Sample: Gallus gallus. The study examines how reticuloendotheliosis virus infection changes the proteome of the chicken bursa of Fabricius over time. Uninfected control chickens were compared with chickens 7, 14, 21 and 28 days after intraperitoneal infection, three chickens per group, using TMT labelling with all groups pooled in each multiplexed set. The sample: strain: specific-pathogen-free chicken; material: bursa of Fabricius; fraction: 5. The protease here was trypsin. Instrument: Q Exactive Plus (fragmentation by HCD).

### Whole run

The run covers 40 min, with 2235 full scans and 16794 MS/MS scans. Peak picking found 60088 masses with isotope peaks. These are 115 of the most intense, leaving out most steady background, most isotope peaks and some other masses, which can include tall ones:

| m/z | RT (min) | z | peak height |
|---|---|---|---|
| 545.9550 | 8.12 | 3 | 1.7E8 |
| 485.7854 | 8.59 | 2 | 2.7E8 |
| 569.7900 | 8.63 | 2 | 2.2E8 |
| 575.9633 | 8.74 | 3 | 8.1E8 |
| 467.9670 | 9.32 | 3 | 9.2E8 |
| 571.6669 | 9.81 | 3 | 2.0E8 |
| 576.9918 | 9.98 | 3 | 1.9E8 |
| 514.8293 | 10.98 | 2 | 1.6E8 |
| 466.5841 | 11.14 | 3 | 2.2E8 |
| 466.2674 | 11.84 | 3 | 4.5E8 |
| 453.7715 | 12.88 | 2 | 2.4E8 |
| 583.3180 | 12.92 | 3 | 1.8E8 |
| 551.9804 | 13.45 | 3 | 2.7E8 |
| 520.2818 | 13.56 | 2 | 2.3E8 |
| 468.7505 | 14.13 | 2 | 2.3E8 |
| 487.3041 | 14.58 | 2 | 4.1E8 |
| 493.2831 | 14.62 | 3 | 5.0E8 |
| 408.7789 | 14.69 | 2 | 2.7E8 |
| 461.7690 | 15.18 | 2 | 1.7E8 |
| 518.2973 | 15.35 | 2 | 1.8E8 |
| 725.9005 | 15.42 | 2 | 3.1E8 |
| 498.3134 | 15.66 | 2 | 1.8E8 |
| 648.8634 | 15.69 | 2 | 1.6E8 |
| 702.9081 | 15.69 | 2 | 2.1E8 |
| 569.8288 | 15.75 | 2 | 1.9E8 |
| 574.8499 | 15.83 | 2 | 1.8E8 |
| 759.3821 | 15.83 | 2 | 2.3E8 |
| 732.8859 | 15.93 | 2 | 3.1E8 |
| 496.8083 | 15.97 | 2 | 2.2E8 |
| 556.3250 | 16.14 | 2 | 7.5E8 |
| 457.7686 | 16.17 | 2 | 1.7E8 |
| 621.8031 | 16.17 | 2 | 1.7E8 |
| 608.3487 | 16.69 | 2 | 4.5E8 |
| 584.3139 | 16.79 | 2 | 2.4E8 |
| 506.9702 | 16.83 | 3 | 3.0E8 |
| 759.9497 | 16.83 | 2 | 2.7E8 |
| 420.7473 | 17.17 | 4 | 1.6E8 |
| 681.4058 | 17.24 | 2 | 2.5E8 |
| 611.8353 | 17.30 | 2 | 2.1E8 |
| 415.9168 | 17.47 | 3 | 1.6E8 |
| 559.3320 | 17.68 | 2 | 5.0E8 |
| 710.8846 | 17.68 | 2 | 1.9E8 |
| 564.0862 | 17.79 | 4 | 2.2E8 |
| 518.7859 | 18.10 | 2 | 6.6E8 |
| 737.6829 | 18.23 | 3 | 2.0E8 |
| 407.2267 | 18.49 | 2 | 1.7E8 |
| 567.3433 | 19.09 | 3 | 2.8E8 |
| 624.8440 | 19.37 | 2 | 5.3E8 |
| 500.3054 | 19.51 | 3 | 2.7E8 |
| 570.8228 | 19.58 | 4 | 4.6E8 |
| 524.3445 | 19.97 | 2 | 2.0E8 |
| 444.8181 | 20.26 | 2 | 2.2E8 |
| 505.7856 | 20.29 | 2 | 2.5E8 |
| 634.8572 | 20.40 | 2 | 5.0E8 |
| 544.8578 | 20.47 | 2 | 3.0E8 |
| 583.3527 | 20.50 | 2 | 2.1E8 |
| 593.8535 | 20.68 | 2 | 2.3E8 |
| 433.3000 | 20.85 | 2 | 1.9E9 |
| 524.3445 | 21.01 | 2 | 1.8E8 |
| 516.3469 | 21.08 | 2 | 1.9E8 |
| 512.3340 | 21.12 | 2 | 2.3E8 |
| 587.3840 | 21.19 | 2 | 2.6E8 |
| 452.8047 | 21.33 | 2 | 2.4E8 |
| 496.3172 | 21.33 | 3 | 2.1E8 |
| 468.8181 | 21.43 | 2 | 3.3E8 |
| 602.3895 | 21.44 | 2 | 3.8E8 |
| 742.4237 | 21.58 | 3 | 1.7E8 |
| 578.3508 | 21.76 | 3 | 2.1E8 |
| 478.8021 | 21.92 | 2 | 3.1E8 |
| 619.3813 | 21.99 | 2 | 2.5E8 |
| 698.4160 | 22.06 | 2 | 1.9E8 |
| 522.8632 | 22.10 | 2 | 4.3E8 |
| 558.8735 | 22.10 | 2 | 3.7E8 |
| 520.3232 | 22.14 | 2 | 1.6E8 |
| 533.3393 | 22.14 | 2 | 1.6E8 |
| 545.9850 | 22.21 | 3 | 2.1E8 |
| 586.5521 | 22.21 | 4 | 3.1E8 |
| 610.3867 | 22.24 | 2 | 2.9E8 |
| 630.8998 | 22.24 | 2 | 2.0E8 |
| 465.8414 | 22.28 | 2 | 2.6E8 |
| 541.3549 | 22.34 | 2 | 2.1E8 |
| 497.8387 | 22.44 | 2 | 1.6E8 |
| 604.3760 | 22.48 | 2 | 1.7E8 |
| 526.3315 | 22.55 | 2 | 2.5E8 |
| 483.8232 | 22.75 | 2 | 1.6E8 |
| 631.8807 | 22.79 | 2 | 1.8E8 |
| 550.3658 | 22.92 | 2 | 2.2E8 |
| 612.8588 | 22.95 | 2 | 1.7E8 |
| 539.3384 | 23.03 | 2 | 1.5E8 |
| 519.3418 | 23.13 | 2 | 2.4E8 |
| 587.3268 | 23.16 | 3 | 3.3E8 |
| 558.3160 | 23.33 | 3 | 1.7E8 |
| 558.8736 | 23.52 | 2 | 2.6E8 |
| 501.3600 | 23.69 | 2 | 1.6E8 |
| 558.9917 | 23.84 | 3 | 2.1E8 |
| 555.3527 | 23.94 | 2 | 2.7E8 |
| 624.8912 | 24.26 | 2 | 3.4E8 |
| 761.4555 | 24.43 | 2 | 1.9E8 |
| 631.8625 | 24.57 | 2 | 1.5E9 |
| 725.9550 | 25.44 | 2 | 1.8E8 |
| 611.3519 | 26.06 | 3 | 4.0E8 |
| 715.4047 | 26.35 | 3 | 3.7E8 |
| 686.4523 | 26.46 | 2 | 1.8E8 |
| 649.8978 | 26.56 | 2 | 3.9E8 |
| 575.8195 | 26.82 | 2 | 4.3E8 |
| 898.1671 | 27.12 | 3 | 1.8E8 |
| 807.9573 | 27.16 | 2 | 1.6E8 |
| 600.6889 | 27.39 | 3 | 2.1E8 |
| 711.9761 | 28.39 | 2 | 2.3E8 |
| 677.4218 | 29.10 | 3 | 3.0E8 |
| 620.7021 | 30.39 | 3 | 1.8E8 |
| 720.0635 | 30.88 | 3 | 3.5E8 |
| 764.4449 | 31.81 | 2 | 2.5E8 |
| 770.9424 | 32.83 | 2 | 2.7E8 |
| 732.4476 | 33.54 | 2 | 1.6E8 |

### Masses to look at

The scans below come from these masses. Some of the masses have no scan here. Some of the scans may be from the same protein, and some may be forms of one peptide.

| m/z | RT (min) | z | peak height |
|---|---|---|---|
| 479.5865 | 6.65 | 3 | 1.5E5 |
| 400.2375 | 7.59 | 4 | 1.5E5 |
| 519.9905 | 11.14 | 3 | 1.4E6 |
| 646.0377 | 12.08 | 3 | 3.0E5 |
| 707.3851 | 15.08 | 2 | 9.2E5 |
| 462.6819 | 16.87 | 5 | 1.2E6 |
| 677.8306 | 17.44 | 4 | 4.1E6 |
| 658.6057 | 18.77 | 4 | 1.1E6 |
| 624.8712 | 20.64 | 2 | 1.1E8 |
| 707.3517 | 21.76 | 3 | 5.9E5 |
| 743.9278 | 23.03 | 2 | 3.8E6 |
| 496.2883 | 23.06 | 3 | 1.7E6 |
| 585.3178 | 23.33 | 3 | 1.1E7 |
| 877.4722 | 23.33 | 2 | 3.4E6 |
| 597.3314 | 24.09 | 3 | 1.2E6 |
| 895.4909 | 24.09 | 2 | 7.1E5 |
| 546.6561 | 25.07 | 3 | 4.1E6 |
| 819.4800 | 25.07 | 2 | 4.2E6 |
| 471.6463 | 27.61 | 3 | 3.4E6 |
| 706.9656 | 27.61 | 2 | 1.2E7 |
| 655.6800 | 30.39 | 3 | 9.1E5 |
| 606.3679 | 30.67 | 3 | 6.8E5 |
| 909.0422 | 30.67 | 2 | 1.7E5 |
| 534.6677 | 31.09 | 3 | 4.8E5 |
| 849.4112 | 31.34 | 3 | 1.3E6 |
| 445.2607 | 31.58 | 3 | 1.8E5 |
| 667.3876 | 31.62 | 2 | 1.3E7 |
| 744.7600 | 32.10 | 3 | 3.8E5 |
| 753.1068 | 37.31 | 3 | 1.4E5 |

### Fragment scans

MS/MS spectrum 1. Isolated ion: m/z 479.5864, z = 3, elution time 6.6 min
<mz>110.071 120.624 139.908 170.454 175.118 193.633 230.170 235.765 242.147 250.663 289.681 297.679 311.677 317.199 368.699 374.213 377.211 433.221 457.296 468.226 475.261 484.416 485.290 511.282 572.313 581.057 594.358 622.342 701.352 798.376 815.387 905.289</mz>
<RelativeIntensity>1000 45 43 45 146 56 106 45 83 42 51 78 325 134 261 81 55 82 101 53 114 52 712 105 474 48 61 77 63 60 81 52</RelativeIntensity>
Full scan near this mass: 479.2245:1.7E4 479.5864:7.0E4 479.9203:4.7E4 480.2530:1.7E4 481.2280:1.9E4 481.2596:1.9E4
What each peak is:
imm H 110.07
y1 175.12
intact tag 230.17
b4++ 311.68
b1 317.20
b5++ 368.70
y3 374.21
b6++ 433.22
a3 457.30
y4 475.26
b3 485.29
y5 572.31
b4 622.34
y6 701.35
y7-NH3 798.38
y7 815.39
Candidate: (tmt)-SPAHNEPTAQR (0.99)

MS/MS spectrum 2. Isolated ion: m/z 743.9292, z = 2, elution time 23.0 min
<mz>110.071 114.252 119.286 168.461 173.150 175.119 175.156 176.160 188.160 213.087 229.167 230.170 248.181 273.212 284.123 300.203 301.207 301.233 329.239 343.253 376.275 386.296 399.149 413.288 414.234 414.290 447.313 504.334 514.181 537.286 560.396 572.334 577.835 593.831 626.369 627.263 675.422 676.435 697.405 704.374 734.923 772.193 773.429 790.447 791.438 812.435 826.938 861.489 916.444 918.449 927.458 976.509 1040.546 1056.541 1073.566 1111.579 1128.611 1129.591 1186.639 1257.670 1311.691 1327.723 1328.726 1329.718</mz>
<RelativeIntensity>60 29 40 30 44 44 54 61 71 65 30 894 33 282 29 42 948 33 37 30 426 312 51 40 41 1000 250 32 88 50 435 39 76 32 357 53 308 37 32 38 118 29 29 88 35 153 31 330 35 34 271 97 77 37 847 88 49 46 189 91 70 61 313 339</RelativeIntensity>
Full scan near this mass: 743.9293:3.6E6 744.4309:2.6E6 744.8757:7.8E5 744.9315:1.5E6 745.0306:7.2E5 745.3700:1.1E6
What each peak is:
int PD 213.09
intact tag 230.17
a1 273.21
int PDA 284.12
b1 301.21
y1 376.28
a2 386.30
int PDAD 399.15
b2 414.29
y2 447.31
y8++ 537.29
y3 560.40
y9++ 593.83
b4 626.37
int PDADDL 627.26
y4 675.42
b5 697.41
p-H2O++ 734.92
y5-NH3 773.43
y5 790.45
b6 812.44
y6 861.49
b7 927.46
y7 976.51
b8 1040.55
y8-NH3 1056.54
y8 1073.57
b9 1111.58
y9 1186.64
Candidate: (tmt)-ALPDADDLAK(tmt) (0.99)

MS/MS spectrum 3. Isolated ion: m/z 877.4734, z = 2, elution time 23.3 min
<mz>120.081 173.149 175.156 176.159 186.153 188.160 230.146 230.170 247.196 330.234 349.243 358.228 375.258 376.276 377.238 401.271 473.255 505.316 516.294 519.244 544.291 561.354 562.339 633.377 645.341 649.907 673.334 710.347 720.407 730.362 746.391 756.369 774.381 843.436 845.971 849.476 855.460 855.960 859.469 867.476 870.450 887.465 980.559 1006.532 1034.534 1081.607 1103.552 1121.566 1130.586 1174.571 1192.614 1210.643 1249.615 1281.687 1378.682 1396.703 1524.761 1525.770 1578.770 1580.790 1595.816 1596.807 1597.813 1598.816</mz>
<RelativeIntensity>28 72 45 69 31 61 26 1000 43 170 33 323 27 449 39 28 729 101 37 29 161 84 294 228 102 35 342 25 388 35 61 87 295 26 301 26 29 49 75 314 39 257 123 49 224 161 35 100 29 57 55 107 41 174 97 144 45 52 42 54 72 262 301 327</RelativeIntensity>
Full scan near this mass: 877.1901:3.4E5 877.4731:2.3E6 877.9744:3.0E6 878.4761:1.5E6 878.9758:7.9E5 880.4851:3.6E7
What each peak is:
imm F 120.08
intact tag 230.17
a1 330.23
b1 358.23
y1 376.28
b2 473.26
y2 505.32
a3 516.29
b3 544.29
y3 562.34
y4 633.38
a4 645.34
b4 673.33
y5 720.41
a5 746.39
b5-H2O 756.37
b5 774.38
a6 859.47
y6 867.48
b6 887.47
y7 980.56
a7 1006.53
b7 1034.53
y8 1081.61
b8-H2O 1103.55
b8 1121.57
b9 1192.61
y9 1210.64
b10 1249.62
y10 1281.69
y11 1396.70
Candidate: (tmt)-QDAETLFSAGEK(tmt) (0.99)

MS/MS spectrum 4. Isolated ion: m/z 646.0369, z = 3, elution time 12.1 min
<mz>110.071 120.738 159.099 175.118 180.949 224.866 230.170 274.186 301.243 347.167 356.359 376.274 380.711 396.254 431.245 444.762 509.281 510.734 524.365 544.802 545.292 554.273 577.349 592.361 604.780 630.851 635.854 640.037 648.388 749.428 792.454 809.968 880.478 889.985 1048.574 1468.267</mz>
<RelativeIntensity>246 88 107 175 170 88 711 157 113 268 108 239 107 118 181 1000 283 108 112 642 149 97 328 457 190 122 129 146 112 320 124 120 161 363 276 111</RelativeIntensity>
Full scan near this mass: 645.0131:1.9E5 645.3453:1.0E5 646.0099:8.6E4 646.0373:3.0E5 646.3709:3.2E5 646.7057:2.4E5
What each peak is:
intact tag 230.17
y1 376.27
b4++ 444.76
b5++ 509.28
b6++ 544.80
y3 577.35
b8-H2O++ 635.85
p-H2O+++ 640.04
y4 648.39
y5 749.43
y8 1048.57
Candidate: (tmt)-K(tmt)EGN(deam)EAVTASNK(tmt) (0.98)

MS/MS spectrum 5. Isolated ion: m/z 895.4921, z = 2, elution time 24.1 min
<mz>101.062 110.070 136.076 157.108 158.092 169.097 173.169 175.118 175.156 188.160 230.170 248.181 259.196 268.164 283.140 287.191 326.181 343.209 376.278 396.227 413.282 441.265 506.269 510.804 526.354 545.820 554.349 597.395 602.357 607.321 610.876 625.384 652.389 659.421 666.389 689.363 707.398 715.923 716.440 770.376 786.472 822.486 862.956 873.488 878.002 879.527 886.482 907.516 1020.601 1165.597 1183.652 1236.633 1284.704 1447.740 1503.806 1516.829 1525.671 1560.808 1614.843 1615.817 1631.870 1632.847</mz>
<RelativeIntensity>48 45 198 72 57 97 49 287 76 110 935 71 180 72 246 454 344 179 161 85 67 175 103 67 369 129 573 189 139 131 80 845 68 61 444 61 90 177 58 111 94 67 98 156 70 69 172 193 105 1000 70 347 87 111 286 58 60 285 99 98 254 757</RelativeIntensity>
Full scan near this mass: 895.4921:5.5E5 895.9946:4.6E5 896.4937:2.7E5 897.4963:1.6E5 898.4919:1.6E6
What each peak is:
imm Y 136.08
y1-H2O 157.11
y1-NH3 158.09
int AP 169.10
y1 175.12
intact tag 230.17
a1 259.20
int PGL 268.16
int PGQ 283.14
b1 287.19
y3-NH3 326.18
y3 343.21
b3 441.27
y4 506.27
a4 526.35
b4 554.35
a5 597.40
y5 607.32
b5 625.38
y6 770.38
a8 879.53
p-H2O++ 886.48
b8 907.52
b9 1020.60
y10 1165.60
b10 1183.65
y11 1236.63
b11 1284.70
y14 1503.81
Candidate: (tmt)-GPGLAPGQLYTYPAR (0.99)

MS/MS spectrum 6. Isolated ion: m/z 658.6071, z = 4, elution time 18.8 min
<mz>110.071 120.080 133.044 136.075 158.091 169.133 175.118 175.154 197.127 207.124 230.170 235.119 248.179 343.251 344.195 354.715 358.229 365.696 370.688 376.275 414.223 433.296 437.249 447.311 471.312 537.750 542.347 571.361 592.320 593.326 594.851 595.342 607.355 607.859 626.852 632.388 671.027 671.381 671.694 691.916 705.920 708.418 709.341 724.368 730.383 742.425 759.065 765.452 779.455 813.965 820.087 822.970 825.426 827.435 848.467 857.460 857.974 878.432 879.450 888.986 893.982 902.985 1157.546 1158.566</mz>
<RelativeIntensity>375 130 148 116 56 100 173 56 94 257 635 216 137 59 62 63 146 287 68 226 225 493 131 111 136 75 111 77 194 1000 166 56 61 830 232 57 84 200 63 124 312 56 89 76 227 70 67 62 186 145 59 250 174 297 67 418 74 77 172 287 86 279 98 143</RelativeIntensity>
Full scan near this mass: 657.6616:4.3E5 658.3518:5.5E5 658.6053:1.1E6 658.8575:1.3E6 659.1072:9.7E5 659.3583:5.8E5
What each peak is:
imm H 110.07
imm F 120.08
imm C(cam) 133.04
int PV-CO 169.13
int PV 197.13
int PH-CO 207.12
intact tag 230.17
int PH 235.12
int PVF 344.20
b1 358.23
y4++ 365.70
y1 376.28
y5++ 414.22
y2 433.30
b2 471.31
y7++ 537.75
b3 542.35
y11+++ 592.32
y3 593.33
b7++ 607.86
b9++ 705.92
y10++ 709.34
y4 730.38
b5 742.43
b10++ 779.46
b11-H2O++ 813.97
b11++ 822.97
y5 827.44
b6 857.46
b12-H2O++ 893.98
b12++ 902.99
Candidate: (tmt)-QLAEADK(tmt)PVFSC(cam)PHC(cam)GK(tmt) (0.99)

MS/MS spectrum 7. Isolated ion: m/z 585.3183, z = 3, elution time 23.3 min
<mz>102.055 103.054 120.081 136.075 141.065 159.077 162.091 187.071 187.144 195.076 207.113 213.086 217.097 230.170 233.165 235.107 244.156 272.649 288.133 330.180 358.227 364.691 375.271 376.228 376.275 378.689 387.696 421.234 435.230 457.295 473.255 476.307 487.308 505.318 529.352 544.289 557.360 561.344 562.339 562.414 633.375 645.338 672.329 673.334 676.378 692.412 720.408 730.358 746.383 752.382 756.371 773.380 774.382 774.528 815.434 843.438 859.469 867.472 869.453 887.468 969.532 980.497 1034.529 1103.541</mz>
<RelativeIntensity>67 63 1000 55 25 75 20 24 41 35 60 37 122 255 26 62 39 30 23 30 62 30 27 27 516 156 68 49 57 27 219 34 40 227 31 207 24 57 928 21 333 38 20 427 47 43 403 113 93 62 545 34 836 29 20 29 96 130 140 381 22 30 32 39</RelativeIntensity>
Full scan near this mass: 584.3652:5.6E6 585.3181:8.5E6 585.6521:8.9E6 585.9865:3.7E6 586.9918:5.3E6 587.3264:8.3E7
Same neutral mass as scan 3, at another charge and at about the same time. The peaks in common include scan 3's b6, b7, y1, y2, y3, y4, y5 and y6.
What each peak is:
imm E 102.06
imm F 120.08
int SA-H2O 141.07
int SA 159.08
int DA 187.07
int FS-CO 207.11
int FS-H2O 217.10
intact tag 230.17
int FS 235.11
y2-H2O++ 244.16
b1 358.23
y1 376.28
b2 473.26
y2-H2O 487.31
y2 505.32
b3 544.29
y3 562.34
y4 633.38
a4 645.34
b4 673.33
y5 720.41
a5 746.38
b5-H2O 756.37
b5 774.38
a6 859.47
y6 867.47
b6-H2O 869.45
b6 887.47
b7 1034.53
Candidate: (tmt)-QDAETLFSAGEK(tmt) (0.99)

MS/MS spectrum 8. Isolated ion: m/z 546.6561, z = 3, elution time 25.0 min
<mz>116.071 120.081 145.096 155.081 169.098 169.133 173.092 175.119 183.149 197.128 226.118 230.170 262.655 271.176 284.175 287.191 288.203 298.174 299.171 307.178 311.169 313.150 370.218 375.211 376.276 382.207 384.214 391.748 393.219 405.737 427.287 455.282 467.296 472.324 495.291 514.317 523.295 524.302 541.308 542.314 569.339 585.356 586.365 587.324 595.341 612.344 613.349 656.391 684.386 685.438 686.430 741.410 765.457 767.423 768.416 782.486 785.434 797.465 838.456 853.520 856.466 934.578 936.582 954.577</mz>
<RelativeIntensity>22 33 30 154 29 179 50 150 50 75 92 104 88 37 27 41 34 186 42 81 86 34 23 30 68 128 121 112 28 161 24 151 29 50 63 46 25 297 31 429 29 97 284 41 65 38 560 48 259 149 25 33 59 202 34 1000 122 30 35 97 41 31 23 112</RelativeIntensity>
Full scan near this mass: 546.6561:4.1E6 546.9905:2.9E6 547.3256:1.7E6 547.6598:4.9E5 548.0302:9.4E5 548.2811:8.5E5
What each peak is:
int AT-CO 145.10
int AT-H2O 155.08
int PA 169.10
int PV-CO 169.13
int AT 173.09
y1 175.12
int PV 197.13
intact tag 230.17
y2-NH3 271.18
b1 287.19
y2 288.20
int NAL 299.17
int PVN 311.17
int APVN 382.21
y7++ 391.75
a3 427.29
b3 455.28
y4 472.32
int PVNAL 495.29
a4 514.32
b4-H2O 524.30
b4 542.31
y5-NH3 569.34
a5 585.36
y5 586.37
b5-H2O 595.34
b5 613.35
a6 656.39
b6 684.39
y6 685.44
y7-NH3 765.46
b7-H2O 767.42
y7 782.49
b7 785.43
b8-H2O 838.46
y8 853.52
b8 856.47
y9 954.58
Candidate: (tmt)-GPASAATAPVNALIR (0.99)

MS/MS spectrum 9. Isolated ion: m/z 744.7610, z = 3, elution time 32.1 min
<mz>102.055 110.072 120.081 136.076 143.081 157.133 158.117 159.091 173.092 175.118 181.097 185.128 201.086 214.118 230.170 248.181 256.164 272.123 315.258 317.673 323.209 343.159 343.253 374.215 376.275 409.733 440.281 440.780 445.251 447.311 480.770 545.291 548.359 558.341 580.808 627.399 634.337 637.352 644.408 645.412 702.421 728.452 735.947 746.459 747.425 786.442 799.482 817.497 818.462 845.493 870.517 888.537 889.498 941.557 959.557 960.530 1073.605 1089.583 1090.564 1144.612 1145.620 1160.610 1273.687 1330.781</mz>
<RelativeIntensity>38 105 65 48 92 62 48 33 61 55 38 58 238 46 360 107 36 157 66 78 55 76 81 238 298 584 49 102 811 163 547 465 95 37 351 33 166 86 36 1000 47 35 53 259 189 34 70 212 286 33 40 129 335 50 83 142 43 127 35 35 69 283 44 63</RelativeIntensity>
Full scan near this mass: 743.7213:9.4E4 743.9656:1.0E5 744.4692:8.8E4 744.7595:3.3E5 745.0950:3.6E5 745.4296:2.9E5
What each peak is:
imm E 102.06
imm F 120.08
int AA 143.08
int IA-CO 157.13
int AT 173.09
int IA 185.13
int AE 201.09
int AAA 214.12
intact tag 230.17
int IAA 256.16
int AAE 272.12
y4++ 323.21
int AAAE 343.16
y1 376.28
y2 447.31
y3 548.36
y4-H2O 627.40
b3 634.34
y4 645.41
y5-H2O 728.45
y5 746.46
b4 747.43
y6-H2O 799.48
y6 817.50
b5 818.46
y7-H2O 870.52
y7 888.54
b6 889.50
y8-H2O 941.56
b7 960.53
b8 1089.58
b9 1160.61
b10 1273.69
Candidate: (tmt)-EFQIAAAEAIAAATPTAK(tmt) (0.99)

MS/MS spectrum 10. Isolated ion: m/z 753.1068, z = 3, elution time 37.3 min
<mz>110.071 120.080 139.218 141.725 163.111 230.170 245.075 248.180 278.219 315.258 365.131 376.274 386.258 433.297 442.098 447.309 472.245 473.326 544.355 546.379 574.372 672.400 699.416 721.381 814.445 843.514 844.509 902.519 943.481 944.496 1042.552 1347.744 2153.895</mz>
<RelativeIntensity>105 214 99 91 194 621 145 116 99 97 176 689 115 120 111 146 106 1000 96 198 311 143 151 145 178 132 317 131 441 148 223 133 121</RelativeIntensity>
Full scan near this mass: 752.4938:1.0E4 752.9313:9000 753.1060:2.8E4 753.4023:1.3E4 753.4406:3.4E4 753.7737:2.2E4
What each peak is:
intact tag 230.17
int DE 245.08
y1 376.27
y2 473.33
y3 574.37
b4 699.42
b5 814.45
b6 943.48
b7 1042.55
Candidate: (tmt)-NEILDEVISLTQVTPK(tmt) (0.90)

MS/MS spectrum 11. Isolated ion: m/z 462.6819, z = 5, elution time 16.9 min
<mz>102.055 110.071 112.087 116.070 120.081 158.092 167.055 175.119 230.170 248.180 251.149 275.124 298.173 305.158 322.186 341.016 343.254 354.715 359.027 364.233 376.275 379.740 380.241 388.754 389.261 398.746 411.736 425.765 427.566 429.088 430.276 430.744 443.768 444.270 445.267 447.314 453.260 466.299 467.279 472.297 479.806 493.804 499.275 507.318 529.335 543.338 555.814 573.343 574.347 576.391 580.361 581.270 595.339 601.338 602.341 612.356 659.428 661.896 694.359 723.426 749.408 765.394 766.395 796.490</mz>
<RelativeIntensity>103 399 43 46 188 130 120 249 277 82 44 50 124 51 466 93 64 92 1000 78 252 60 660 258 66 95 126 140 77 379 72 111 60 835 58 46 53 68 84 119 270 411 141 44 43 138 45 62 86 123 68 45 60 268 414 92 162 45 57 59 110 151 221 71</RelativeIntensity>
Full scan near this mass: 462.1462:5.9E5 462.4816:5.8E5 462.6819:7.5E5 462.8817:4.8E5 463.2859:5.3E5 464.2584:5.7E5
What each peak is:
imm H 110.07
intact tag 230.17
int ILH 364.23
y1 376.28
b3++ 380.24
y5-CH4SO++ 398.75
y5++ 430.74
b4++ 444.27
y6-CH4SO++ 467.28
b5++ 493.80
y6++ 499.28
b6++ 543.34
y7++ 555.81
y3 576.39
y8-CH4SO++ 580.36
y8++ 612.36
y4-CH4SO 659.43
y9++ 661.90
y4 723.43
y5-CH4SO 796.49
Candidate: (tmt)-GK(tmt)DQVVILHHM(ox)LSK(tmt) as its M+1 isotope (0.99)

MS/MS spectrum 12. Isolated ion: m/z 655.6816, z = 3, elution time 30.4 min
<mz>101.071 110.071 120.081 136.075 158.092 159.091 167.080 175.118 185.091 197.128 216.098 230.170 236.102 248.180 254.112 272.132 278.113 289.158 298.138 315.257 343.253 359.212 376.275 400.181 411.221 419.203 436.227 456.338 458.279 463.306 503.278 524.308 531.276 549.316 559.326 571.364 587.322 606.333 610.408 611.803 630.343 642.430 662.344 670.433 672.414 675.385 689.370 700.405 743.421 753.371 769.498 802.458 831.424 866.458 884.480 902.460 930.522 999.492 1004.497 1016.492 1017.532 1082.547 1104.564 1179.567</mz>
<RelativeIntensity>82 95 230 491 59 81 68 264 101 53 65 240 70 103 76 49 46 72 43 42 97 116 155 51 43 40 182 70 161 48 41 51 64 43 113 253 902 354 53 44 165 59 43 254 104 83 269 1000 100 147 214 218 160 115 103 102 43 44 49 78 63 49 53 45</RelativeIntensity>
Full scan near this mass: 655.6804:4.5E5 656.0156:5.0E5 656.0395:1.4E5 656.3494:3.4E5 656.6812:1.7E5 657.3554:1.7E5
What each peak is:
imm Q 101.07
imm F 120.08
y1-NH3 158.09
int PS-H2O 167.08
y1 175.12
int PS 185.09
int SQ 216.10
intact tag 230.17
y2-NH3 272.13
y2 289.16
b1 359.21
int PSSQ 400.18
y3-NH3 419.20
y3 436.23
b2 458.28
y4 549.32
a3 559.33
b3 587.32
y5 606.33
a4 672.41
y6-CH4SO 689.37
b4 700.41
y6 753.37
y7-CH4SO 802.46
y7 866.46
b6 884.48
b8-NH3 1082.55
Candidate: (tmt)-EVELPSSQLM(ox)GLFNR (0.99)

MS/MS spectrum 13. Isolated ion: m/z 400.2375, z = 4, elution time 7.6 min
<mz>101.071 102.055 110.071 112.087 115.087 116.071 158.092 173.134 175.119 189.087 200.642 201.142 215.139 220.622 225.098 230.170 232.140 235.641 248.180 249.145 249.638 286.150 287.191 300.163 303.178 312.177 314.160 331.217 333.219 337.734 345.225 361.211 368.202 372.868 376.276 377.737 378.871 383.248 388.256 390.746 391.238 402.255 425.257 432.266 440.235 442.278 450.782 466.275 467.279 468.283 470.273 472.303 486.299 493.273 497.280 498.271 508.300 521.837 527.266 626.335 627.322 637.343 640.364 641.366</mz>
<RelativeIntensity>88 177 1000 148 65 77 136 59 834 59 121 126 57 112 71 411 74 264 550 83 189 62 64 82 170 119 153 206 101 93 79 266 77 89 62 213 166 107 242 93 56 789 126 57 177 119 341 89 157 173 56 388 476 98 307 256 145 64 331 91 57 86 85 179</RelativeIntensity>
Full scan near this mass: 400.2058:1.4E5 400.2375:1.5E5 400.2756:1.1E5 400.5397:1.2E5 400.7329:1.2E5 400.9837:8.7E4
What each peak is:
imm Q 101.07
imm E 102.06
imm H 110.07
imm R-NH3 112.09
y1-NH3 158.09
y1 175.12
y3++ 220.62
intact tag 230.17
y2-NH3 286.15
y2 303.18
b2++ 337.73
b3++ 402.26
y3 440.24
b4++ 450.78
b5++ 486.30
y4 527.27
y5 626.34
Candidate: (tmt)-K(tmt)SEPAVSHQR as its M+1 isotope (0.99)

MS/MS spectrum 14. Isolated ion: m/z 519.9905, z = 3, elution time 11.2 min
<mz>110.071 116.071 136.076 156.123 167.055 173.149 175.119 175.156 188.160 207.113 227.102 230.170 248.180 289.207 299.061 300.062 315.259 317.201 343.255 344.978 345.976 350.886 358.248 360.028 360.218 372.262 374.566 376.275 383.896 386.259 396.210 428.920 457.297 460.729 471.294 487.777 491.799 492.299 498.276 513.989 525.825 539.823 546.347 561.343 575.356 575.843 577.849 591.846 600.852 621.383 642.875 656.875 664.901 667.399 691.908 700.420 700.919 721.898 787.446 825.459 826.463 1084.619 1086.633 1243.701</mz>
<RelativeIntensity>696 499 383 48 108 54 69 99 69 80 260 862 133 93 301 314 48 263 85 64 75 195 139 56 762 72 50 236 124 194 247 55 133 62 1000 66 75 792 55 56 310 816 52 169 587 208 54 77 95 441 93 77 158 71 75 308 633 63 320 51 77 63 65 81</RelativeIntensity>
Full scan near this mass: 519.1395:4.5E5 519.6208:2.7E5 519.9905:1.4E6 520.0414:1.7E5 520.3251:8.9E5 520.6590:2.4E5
What each peak is:
intact tag 230.17
a1 289.21
b1 317.20
y1 376.28
b3++ 386.26
b5++ 492.30
p-H2O+++ 513.99
b7++ 591.85
y7++ 621.38
y5 787.45
Candidate: (tmt)-SPK(tmt)PDAQK(tmt) (0.90)

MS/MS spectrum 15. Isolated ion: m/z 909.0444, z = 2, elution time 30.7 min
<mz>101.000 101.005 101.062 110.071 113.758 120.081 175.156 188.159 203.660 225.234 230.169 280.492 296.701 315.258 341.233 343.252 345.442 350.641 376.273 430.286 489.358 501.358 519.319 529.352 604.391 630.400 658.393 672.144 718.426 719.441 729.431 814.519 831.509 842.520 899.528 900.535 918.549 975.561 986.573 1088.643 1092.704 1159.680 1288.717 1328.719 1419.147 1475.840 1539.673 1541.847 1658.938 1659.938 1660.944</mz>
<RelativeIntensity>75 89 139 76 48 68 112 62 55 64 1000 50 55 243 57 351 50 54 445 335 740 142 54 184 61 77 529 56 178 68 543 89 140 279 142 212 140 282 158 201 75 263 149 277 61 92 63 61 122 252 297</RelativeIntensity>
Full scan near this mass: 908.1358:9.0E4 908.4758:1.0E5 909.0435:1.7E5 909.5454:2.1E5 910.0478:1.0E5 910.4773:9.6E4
What each peak is:
intact tag 230.17
a1 315.26
b1 343.25
y1 376.27
b2 430.29
y2 489.36
a3 501.36
b3 529.35
y3 604.39
a4 630.40
b4 658.39
y5 718.43
b5 729.43
a6 814.52
y6 831.51
b6 842.52
b7 899.53
p-NH3++ 900.54
y7 918.55
y8 975.56
b8 986.57
y9 1088.64
y10 1159.68
y11 1288.72
b12 1328.72
Candidate: (tmt)-LSVEALGSLGGDLK(tmt) (0.99)

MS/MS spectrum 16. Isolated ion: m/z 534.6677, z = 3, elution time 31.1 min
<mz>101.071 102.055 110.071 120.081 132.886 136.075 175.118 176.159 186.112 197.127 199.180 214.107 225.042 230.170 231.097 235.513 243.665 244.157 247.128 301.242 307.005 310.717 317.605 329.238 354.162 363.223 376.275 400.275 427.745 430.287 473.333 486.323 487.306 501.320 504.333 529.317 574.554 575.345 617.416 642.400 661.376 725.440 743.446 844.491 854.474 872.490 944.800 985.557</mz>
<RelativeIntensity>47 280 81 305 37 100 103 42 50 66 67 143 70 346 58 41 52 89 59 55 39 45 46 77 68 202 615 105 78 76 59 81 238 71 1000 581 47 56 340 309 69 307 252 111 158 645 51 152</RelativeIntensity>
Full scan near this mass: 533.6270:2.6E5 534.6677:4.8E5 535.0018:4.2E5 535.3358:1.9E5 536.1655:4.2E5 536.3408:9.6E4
What each peak is:
imm Q 101.07
imm E 102.06
intact tag 230.17
int TE 231.10
y2-NH3++ 244.16
a1 301.24
b1 329.24
y1 376.28
b2 400.28
y2-H2O 486.32
y2-NH3 487.31
a3 501.32
y2 504.33
b3 529.32
y3 617.42
b4 642.40
b5-H2O 725.44
b5 743.45
a6 844.49
b6-H2O 854.47
b6 872.49
Candidate: (tmt)-VAEITELIQK(tmt) (0.99)

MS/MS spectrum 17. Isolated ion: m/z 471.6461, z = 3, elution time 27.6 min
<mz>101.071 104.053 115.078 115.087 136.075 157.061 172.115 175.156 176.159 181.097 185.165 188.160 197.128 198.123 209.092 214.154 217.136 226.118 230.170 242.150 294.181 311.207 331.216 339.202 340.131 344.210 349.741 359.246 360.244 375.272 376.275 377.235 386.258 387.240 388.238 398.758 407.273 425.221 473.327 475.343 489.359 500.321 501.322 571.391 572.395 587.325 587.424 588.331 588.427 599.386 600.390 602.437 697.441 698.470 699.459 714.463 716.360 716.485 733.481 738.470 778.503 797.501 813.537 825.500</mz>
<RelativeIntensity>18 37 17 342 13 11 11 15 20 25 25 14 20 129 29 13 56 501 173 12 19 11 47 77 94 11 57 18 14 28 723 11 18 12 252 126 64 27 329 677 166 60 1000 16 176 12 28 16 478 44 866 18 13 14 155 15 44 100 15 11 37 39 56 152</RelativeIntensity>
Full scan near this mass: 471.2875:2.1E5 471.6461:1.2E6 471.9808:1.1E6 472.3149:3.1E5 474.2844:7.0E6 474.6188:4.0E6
What each peak is:
imm Q 101.07
int VP 197.13
int PQ-CO 198.12
int QL-CO 214.15
int PQ 226.12
intact tag 230.17
int QL 242.15
b1 331.22
int PQL 339.20
y1-NH3 359.25
a2 360.24
y1 376.28
b2 388.24
y5-NH3++ 398.76
y5++ 407.27
a3 473.33
y2 475.34
b3 501.32
a4 572.40
y3 588.43
b4 600.39
b5 697.44
y4-H2O 698.47
y4-NH3 699.46
y4 716.49
a6 797.50
y5 813.54
b6 825.50
Candidate: (tmt)-TGLVPQLVK(tmt) (0.99)

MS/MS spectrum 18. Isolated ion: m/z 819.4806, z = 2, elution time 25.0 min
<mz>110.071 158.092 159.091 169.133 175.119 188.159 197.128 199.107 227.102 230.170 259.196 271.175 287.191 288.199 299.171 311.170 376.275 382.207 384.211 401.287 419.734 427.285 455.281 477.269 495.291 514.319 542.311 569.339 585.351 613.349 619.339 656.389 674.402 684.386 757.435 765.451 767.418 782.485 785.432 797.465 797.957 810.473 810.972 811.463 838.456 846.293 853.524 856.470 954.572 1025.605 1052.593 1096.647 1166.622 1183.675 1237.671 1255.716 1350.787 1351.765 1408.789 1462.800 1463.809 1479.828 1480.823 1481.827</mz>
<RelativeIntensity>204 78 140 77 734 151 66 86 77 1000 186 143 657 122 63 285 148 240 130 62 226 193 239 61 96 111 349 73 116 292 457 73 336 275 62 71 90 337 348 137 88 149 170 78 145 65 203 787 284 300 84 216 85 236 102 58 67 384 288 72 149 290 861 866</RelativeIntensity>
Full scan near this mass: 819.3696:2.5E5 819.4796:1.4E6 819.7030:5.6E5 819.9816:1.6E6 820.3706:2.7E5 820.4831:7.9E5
Same neutral mass as scan 8, at another charge and at about the same time. Shared peaks include that scan's b6, b7, b8, y1, y2, y7, y8 and y9.
What each peak is:
y1-NH3 158.09
int PV-CO 169.13
y1 175.12
int PV 197.13
intact tag 230.17
a1 259.20
y2-NH3 271.18
b1 287.19
y2 288.20
int NAL 299.17
int PVN 311.17
int APVN 382.21
y3 401.29
a3 427.29
b3 455.28
int PVNAL 495.29
a4 514.32
b4 542.31
y5-NH3 569.34
a5 585.35
b5 613.35
a6 656.39
b6 684.39
a7 757.44
b7-H2O 767.42
y7 782.49
b7 785.43
p-H2O++ 810.47
p-NH3++ 810.97
b8-H2O 838.46
y8 853.52
b8 856.47
y9 954.57
y10 1025.61
b10 1052.59
y11 1096.65
y12 1183.68
b12 1237.67
y14 1351.77
Candidate: (tmt)-GPASAATAPVNALIR (0.99)

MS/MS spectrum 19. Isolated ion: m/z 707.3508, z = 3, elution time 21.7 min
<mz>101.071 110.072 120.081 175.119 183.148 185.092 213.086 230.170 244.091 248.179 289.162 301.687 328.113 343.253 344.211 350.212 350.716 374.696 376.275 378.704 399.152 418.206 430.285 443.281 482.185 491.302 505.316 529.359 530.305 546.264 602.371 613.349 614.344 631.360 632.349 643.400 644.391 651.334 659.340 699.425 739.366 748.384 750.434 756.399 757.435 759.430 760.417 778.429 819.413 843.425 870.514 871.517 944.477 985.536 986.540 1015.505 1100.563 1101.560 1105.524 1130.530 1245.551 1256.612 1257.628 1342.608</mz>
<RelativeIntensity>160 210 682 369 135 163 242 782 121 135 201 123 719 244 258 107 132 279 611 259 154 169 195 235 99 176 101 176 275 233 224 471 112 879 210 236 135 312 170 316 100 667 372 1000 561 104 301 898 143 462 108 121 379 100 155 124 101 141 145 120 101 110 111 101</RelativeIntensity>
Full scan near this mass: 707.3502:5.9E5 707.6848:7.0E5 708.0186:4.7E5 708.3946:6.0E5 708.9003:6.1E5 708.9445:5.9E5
What each peak is:
imm Q 101.07
imm F 120.08
y1 175.12
int SP 185.09
int PD 213.09
intact tag 230.17
int EN 244.09
y2 289.16
int PDD 328.11
b1 344.21
y6++ 378.70
int PDDA 399.15
y3 418.21
b2 443.28
b3 530.31
y4 546.26
b4-H2O 613.35
b4-NH3 614.34
b4 631.36
y5 659.34
y6-NH3 739.37
a5 750.43
y6 756.40
b5-H2O 760.42
b5 778.43
y7 843.43
y8 944.48
y9 1015.51
b8 1105.52
y10 1130.53
y11 1245.55
y12 1342.61
Candidate: (tmt)-NVSTFPDDATSPLQENR (0.99)

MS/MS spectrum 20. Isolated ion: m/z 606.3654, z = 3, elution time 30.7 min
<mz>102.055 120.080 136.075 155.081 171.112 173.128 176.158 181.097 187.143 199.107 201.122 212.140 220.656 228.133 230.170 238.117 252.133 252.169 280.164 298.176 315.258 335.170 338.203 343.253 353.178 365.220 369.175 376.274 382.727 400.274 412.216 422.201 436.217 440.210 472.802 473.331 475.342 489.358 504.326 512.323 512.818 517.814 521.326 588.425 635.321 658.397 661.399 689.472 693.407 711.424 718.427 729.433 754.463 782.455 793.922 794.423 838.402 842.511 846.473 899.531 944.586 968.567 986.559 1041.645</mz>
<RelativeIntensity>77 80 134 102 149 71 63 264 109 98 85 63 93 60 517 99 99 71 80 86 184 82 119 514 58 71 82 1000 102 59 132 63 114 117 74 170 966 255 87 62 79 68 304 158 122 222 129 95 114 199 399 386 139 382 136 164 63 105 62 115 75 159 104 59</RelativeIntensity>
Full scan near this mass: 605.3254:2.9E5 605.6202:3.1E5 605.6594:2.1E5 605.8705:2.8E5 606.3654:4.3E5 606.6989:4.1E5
The same neutral mass as scan 15, at another charge and at about the same time. Recurring here: that scan's b4, b5, b6, b7, b8, y1, y2 and y5.
What each peak is:
imm E 102.06
int LGG 228.13
intact tag 230.17
a1 315.26
b1 343.25
y1 376.27
y2 489.36
b4 658.40
y4 661.40
b5-H2O 711.42
y5 718.43
b5 729.43
b6 842.51
b7 899.53
b8-H2O 968.57
b8 986.56
Candidate: (tmt)-LSVEALGSLGGDLK(tmt) (0.99)

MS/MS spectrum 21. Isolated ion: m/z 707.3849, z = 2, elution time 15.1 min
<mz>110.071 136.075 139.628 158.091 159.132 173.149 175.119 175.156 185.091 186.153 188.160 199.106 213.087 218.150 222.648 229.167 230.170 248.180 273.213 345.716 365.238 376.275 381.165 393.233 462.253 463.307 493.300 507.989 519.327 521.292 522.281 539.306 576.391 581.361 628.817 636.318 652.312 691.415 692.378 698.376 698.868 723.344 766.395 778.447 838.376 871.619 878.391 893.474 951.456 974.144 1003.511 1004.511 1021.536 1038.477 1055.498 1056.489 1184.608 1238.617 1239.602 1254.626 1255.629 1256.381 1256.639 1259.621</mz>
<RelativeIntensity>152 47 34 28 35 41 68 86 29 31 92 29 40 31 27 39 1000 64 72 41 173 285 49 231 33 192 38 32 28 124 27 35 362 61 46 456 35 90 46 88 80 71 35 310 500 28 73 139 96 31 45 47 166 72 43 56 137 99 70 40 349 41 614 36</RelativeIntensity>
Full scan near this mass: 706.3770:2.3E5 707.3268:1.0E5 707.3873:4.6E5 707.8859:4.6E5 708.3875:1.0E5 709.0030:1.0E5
What each peak is:
imm Y 136.08
intact tag 230.17
a1 365.24
y1 376.28
b1 393.23
y2 463.31
a2 493.30
b2 521.29
y3 576.39
b3 636.32
y4 691.42
p-H2O++ 698.38
p-NH3++ 698.87
b4 723.34
y5 778.45
b5 838.38
y6 893.47
b6 951.46
y7-H2O 1003.51
y7-NH3 1004.51
y7 1021.54
b7 1038.48
Candidate: (tmt)-YQDSDLSK(tmt) (0.99)

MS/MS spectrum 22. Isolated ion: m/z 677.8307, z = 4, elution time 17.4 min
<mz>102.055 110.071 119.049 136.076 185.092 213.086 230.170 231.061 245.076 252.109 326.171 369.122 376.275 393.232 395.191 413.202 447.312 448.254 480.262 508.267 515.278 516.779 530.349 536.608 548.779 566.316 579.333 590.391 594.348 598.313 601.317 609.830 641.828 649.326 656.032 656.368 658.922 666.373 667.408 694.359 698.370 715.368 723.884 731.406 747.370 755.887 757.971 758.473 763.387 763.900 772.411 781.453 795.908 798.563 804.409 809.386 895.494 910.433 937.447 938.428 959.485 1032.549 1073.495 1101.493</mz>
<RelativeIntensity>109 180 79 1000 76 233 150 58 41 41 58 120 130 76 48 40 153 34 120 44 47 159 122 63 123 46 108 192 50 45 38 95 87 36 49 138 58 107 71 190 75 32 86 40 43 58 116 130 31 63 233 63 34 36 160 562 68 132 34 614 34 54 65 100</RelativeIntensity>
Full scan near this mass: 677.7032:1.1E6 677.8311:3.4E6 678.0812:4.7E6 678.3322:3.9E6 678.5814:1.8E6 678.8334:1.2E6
What each peak is:
imm E 102.06
imm H 110.07
imm Y 136.08
int PD-CO 185.09
int PD 213.09
intact tag 230.17
int DD 231.06
int DE 245.08
int HN 252.11
int PDL 326.17
y1 376.28
b1 393.23
int PDLS 413.20
y2 447.31
b2 480.26
y7-CH4SO++ 516.78
y3-CH4SO 530.35
y12+++ 536.61
y7++ 548.78
y8-CH4SO++ 566.32
b3 579.33
y3 594.35
y8++ 598.31
y9-CH4SO++ 609.83
y9++ 641.83
int PDLSVH 649.33
y10-CH4SO++ 666.37
y4-CH4SO 667.41
b4 694.36
y10++ 698.37
y11-CH4SO++ 723.88
y4 731.41
y11-NH3++ 747.37
y11++ 755.89
y12-CH4SO++ 772.41
y5-CH4SO 781.45
y12++ 804.41
b5 809.39
y6-CH4SO 895.49
a6 910.43
b6 938.43
y6 959.49
y7-CH4SO 1032.55
a7 1073.50
b7 1101.49
Candidate: (tmt)-YSVDDEYPDLSVHNNHM(ox)AK(tmt) (0.99)

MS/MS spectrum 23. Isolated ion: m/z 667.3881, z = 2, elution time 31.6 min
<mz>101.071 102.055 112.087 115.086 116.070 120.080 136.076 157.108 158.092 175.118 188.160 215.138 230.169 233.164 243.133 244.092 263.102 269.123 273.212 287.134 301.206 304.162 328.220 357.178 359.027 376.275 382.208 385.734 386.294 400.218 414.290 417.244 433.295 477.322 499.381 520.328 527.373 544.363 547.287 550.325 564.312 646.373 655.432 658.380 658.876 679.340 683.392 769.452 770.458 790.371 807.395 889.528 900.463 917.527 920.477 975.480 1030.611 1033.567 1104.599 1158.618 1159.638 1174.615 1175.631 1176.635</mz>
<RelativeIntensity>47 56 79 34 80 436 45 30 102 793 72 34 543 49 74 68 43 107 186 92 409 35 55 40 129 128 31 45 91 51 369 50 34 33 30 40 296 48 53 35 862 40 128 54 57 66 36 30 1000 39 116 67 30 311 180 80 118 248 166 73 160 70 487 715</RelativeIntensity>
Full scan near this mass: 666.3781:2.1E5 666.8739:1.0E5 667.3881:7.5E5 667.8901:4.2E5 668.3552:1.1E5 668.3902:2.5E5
What each peak is:
imm Q 101.07
imm E 102.06
imm R-NH3 112.09
imm F 120.08
y1-H2O 157.11
y1-NH3 158.09
y1 175.12
int LE-CO 215.14
intact tag 230.17
int LE 243.13
int QD 244.09
int DF 263.10
a1 273.21
y2-NH3 287.13
b1 301.21
y2 304.16
int LQD 357.18
a2 386.29
y3-NH3 400.22
b2 414.29
y3 417.24
a3 499.38
b3 527.37
y4-NH3 547.29
y4 564.31
b4 655.43
p-H2O++ 658.38
p-NH3++ 658.88
y5 679.34
b5 770.46
y6-NH3 790.37
y6 807.40
a6 889.53
b6 917.53
y7 920.48
b7 1030.61
y8 1033.57
Candidate: (tmt)-ALLQDFLER (0.99)

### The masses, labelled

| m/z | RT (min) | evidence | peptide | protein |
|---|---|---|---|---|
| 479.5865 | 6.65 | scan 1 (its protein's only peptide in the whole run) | (tmt)-SPAHNEPTAQR | ALF transcription elongation factor 2 (A0A8V0YCN8) (rests on one peptide) |
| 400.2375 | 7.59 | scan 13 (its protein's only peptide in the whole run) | (tmt)-K(tmt)SEPAVSHQR as its M+1 isotope | SORBS2 (rests on one peptide) |
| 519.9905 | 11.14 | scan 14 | (tmt)-SPK(tmt)PDAQK(tmt) | SRPRA |
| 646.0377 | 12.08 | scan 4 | (tmt)-K(tmt)EGN(deam)EAVTASNK(tmt) | SRPRA |
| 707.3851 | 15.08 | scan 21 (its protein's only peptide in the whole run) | (tmt)-YQDSDLSK(tmt) | FOXN3 (rests on one peptide) |
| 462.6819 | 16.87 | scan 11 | (tmt)-GK(tmt)DQVVILHHM(ox)LSK(tmt) as its M+1 isotope | NAT10 |
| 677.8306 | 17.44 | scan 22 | (tmt)-YSVDDEYPDLSVHNNHM(ox)AK(tmt) | CKB |
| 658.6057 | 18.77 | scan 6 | (tmt)-QLAEADK(tmt)PVFSC(cam)PHC(cam)GK(tmt) | ZNF512B |
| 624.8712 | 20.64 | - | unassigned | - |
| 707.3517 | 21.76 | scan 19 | (tmt)-NVSTFPDDATSPLQENR | KPNA2 |
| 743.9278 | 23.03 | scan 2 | (tmt)-ALPDADDLAK(tmt) | OPA1 |
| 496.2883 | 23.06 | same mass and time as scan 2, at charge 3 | (tmt)-ALPDADDLAK(tmt) | OPA1 |
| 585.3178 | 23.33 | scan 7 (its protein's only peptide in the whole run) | (tmt)-QDAETLFSAGEK(tmt) | ANXA8L1 (rests on one peptide) |
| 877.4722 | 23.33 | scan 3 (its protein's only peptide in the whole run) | (tmt)-QDAETLFSAGEK(tmt) | ANXA8L1 (rests on one peptide) |
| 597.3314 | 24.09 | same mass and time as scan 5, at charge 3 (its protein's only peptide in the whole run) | (tmt)-GPGLAPGQLYTYPAR | DPF3 (rests on one peptide) |
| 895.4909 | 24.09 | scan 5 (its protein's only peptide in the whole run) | (tmt)-GPGLAPGQLYTYPAR | DPF3 (rests on one peptide) |
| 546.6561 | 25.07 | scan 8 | (tmt)-GPASAATAPVNALIR | SRPRA |
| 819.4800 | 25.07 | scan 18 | (tmt)-GPASAATAPVNALIR | SRPRA |
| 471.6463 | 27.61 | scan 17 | (tmt)-TGLVPQLVK(tmt) | KPNA2 |
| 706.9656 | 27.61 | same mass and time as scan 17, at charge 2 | (tmt)-TGLVPQLVK(tmt) | KPNA2 |
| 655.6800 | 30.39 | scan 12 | (tmt)-EVELPSSQLM(ox)GLFNR | NAT10 |
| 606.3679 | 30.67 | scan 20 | (tmt)-LSVEALGSLGGDLK(tmt) | CKB |
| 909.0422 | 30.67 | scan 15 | (tmt)-LSVEALGSLGGDLK(tmt) | CKB |
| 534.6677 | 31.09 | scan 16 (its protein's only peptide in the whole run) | (tmt)-VAEITELIQK(tmt) | EXOSC9 (rests on one peptide) |
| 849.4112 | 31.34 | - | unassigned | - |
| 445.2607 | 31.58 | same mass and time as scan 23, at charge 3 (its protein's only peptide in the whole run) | (tmt)-ALLQDFLER | ZC3HC1 (rests on one peptide) |
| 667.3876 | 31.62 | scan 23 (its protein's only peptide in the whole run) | (tmt)-ALLQDFLER | ZC3HC1 (rests on one peptide) |
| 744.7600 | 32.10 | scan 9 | (tmt)-EFQIAAAEAIAAATPTAK(tmt) | ZNF512B |
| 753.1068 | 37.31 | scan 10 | (tmt)-NEILDEVISLTQVTPK(tmt) | OPA1 |

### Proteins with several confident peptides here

- Scans 2 and 10: 2 peptides of Dynamin-like GTPase OPA1, mitochondrial (OPA1, Q5F499). These scans cover residues 154-163 and 616-631 of its 977 residues.
- Scans 4, 8, 14 and 18: 3 peptides of SRP receptor alpha subunit (SRPRA, A0A8V0ZYL0). These scans cover residues 23-37, 177-188 and 232-239 of its 734 residues.
- Scans 6 and 9: 2 peptides of Zinc finger protein 512B (ZNF512B, A0A8V1A479). These scans cover residues 285-302 and 526-542 of its 810 residues.
- Scans 11 and 12: 2 peptides of RNA cytidine acetyltransferase (NAT10, A0A8V1A820). These scans cover residues 33-46 and 882-896 of its 1019 residues.
- Scans 15, 20 and 22: 2 peptides of Creatine kinase B-type (CKB, P05122). These scans cover residues 14-32 and 157-170 of its 381 residues.
- Scans 17 and 19: 2 peptides of Importin subunit alpha (KPNA2, A0A1L1RX89). These scans cover residues 51-67 and 291-299 of its 528 residues.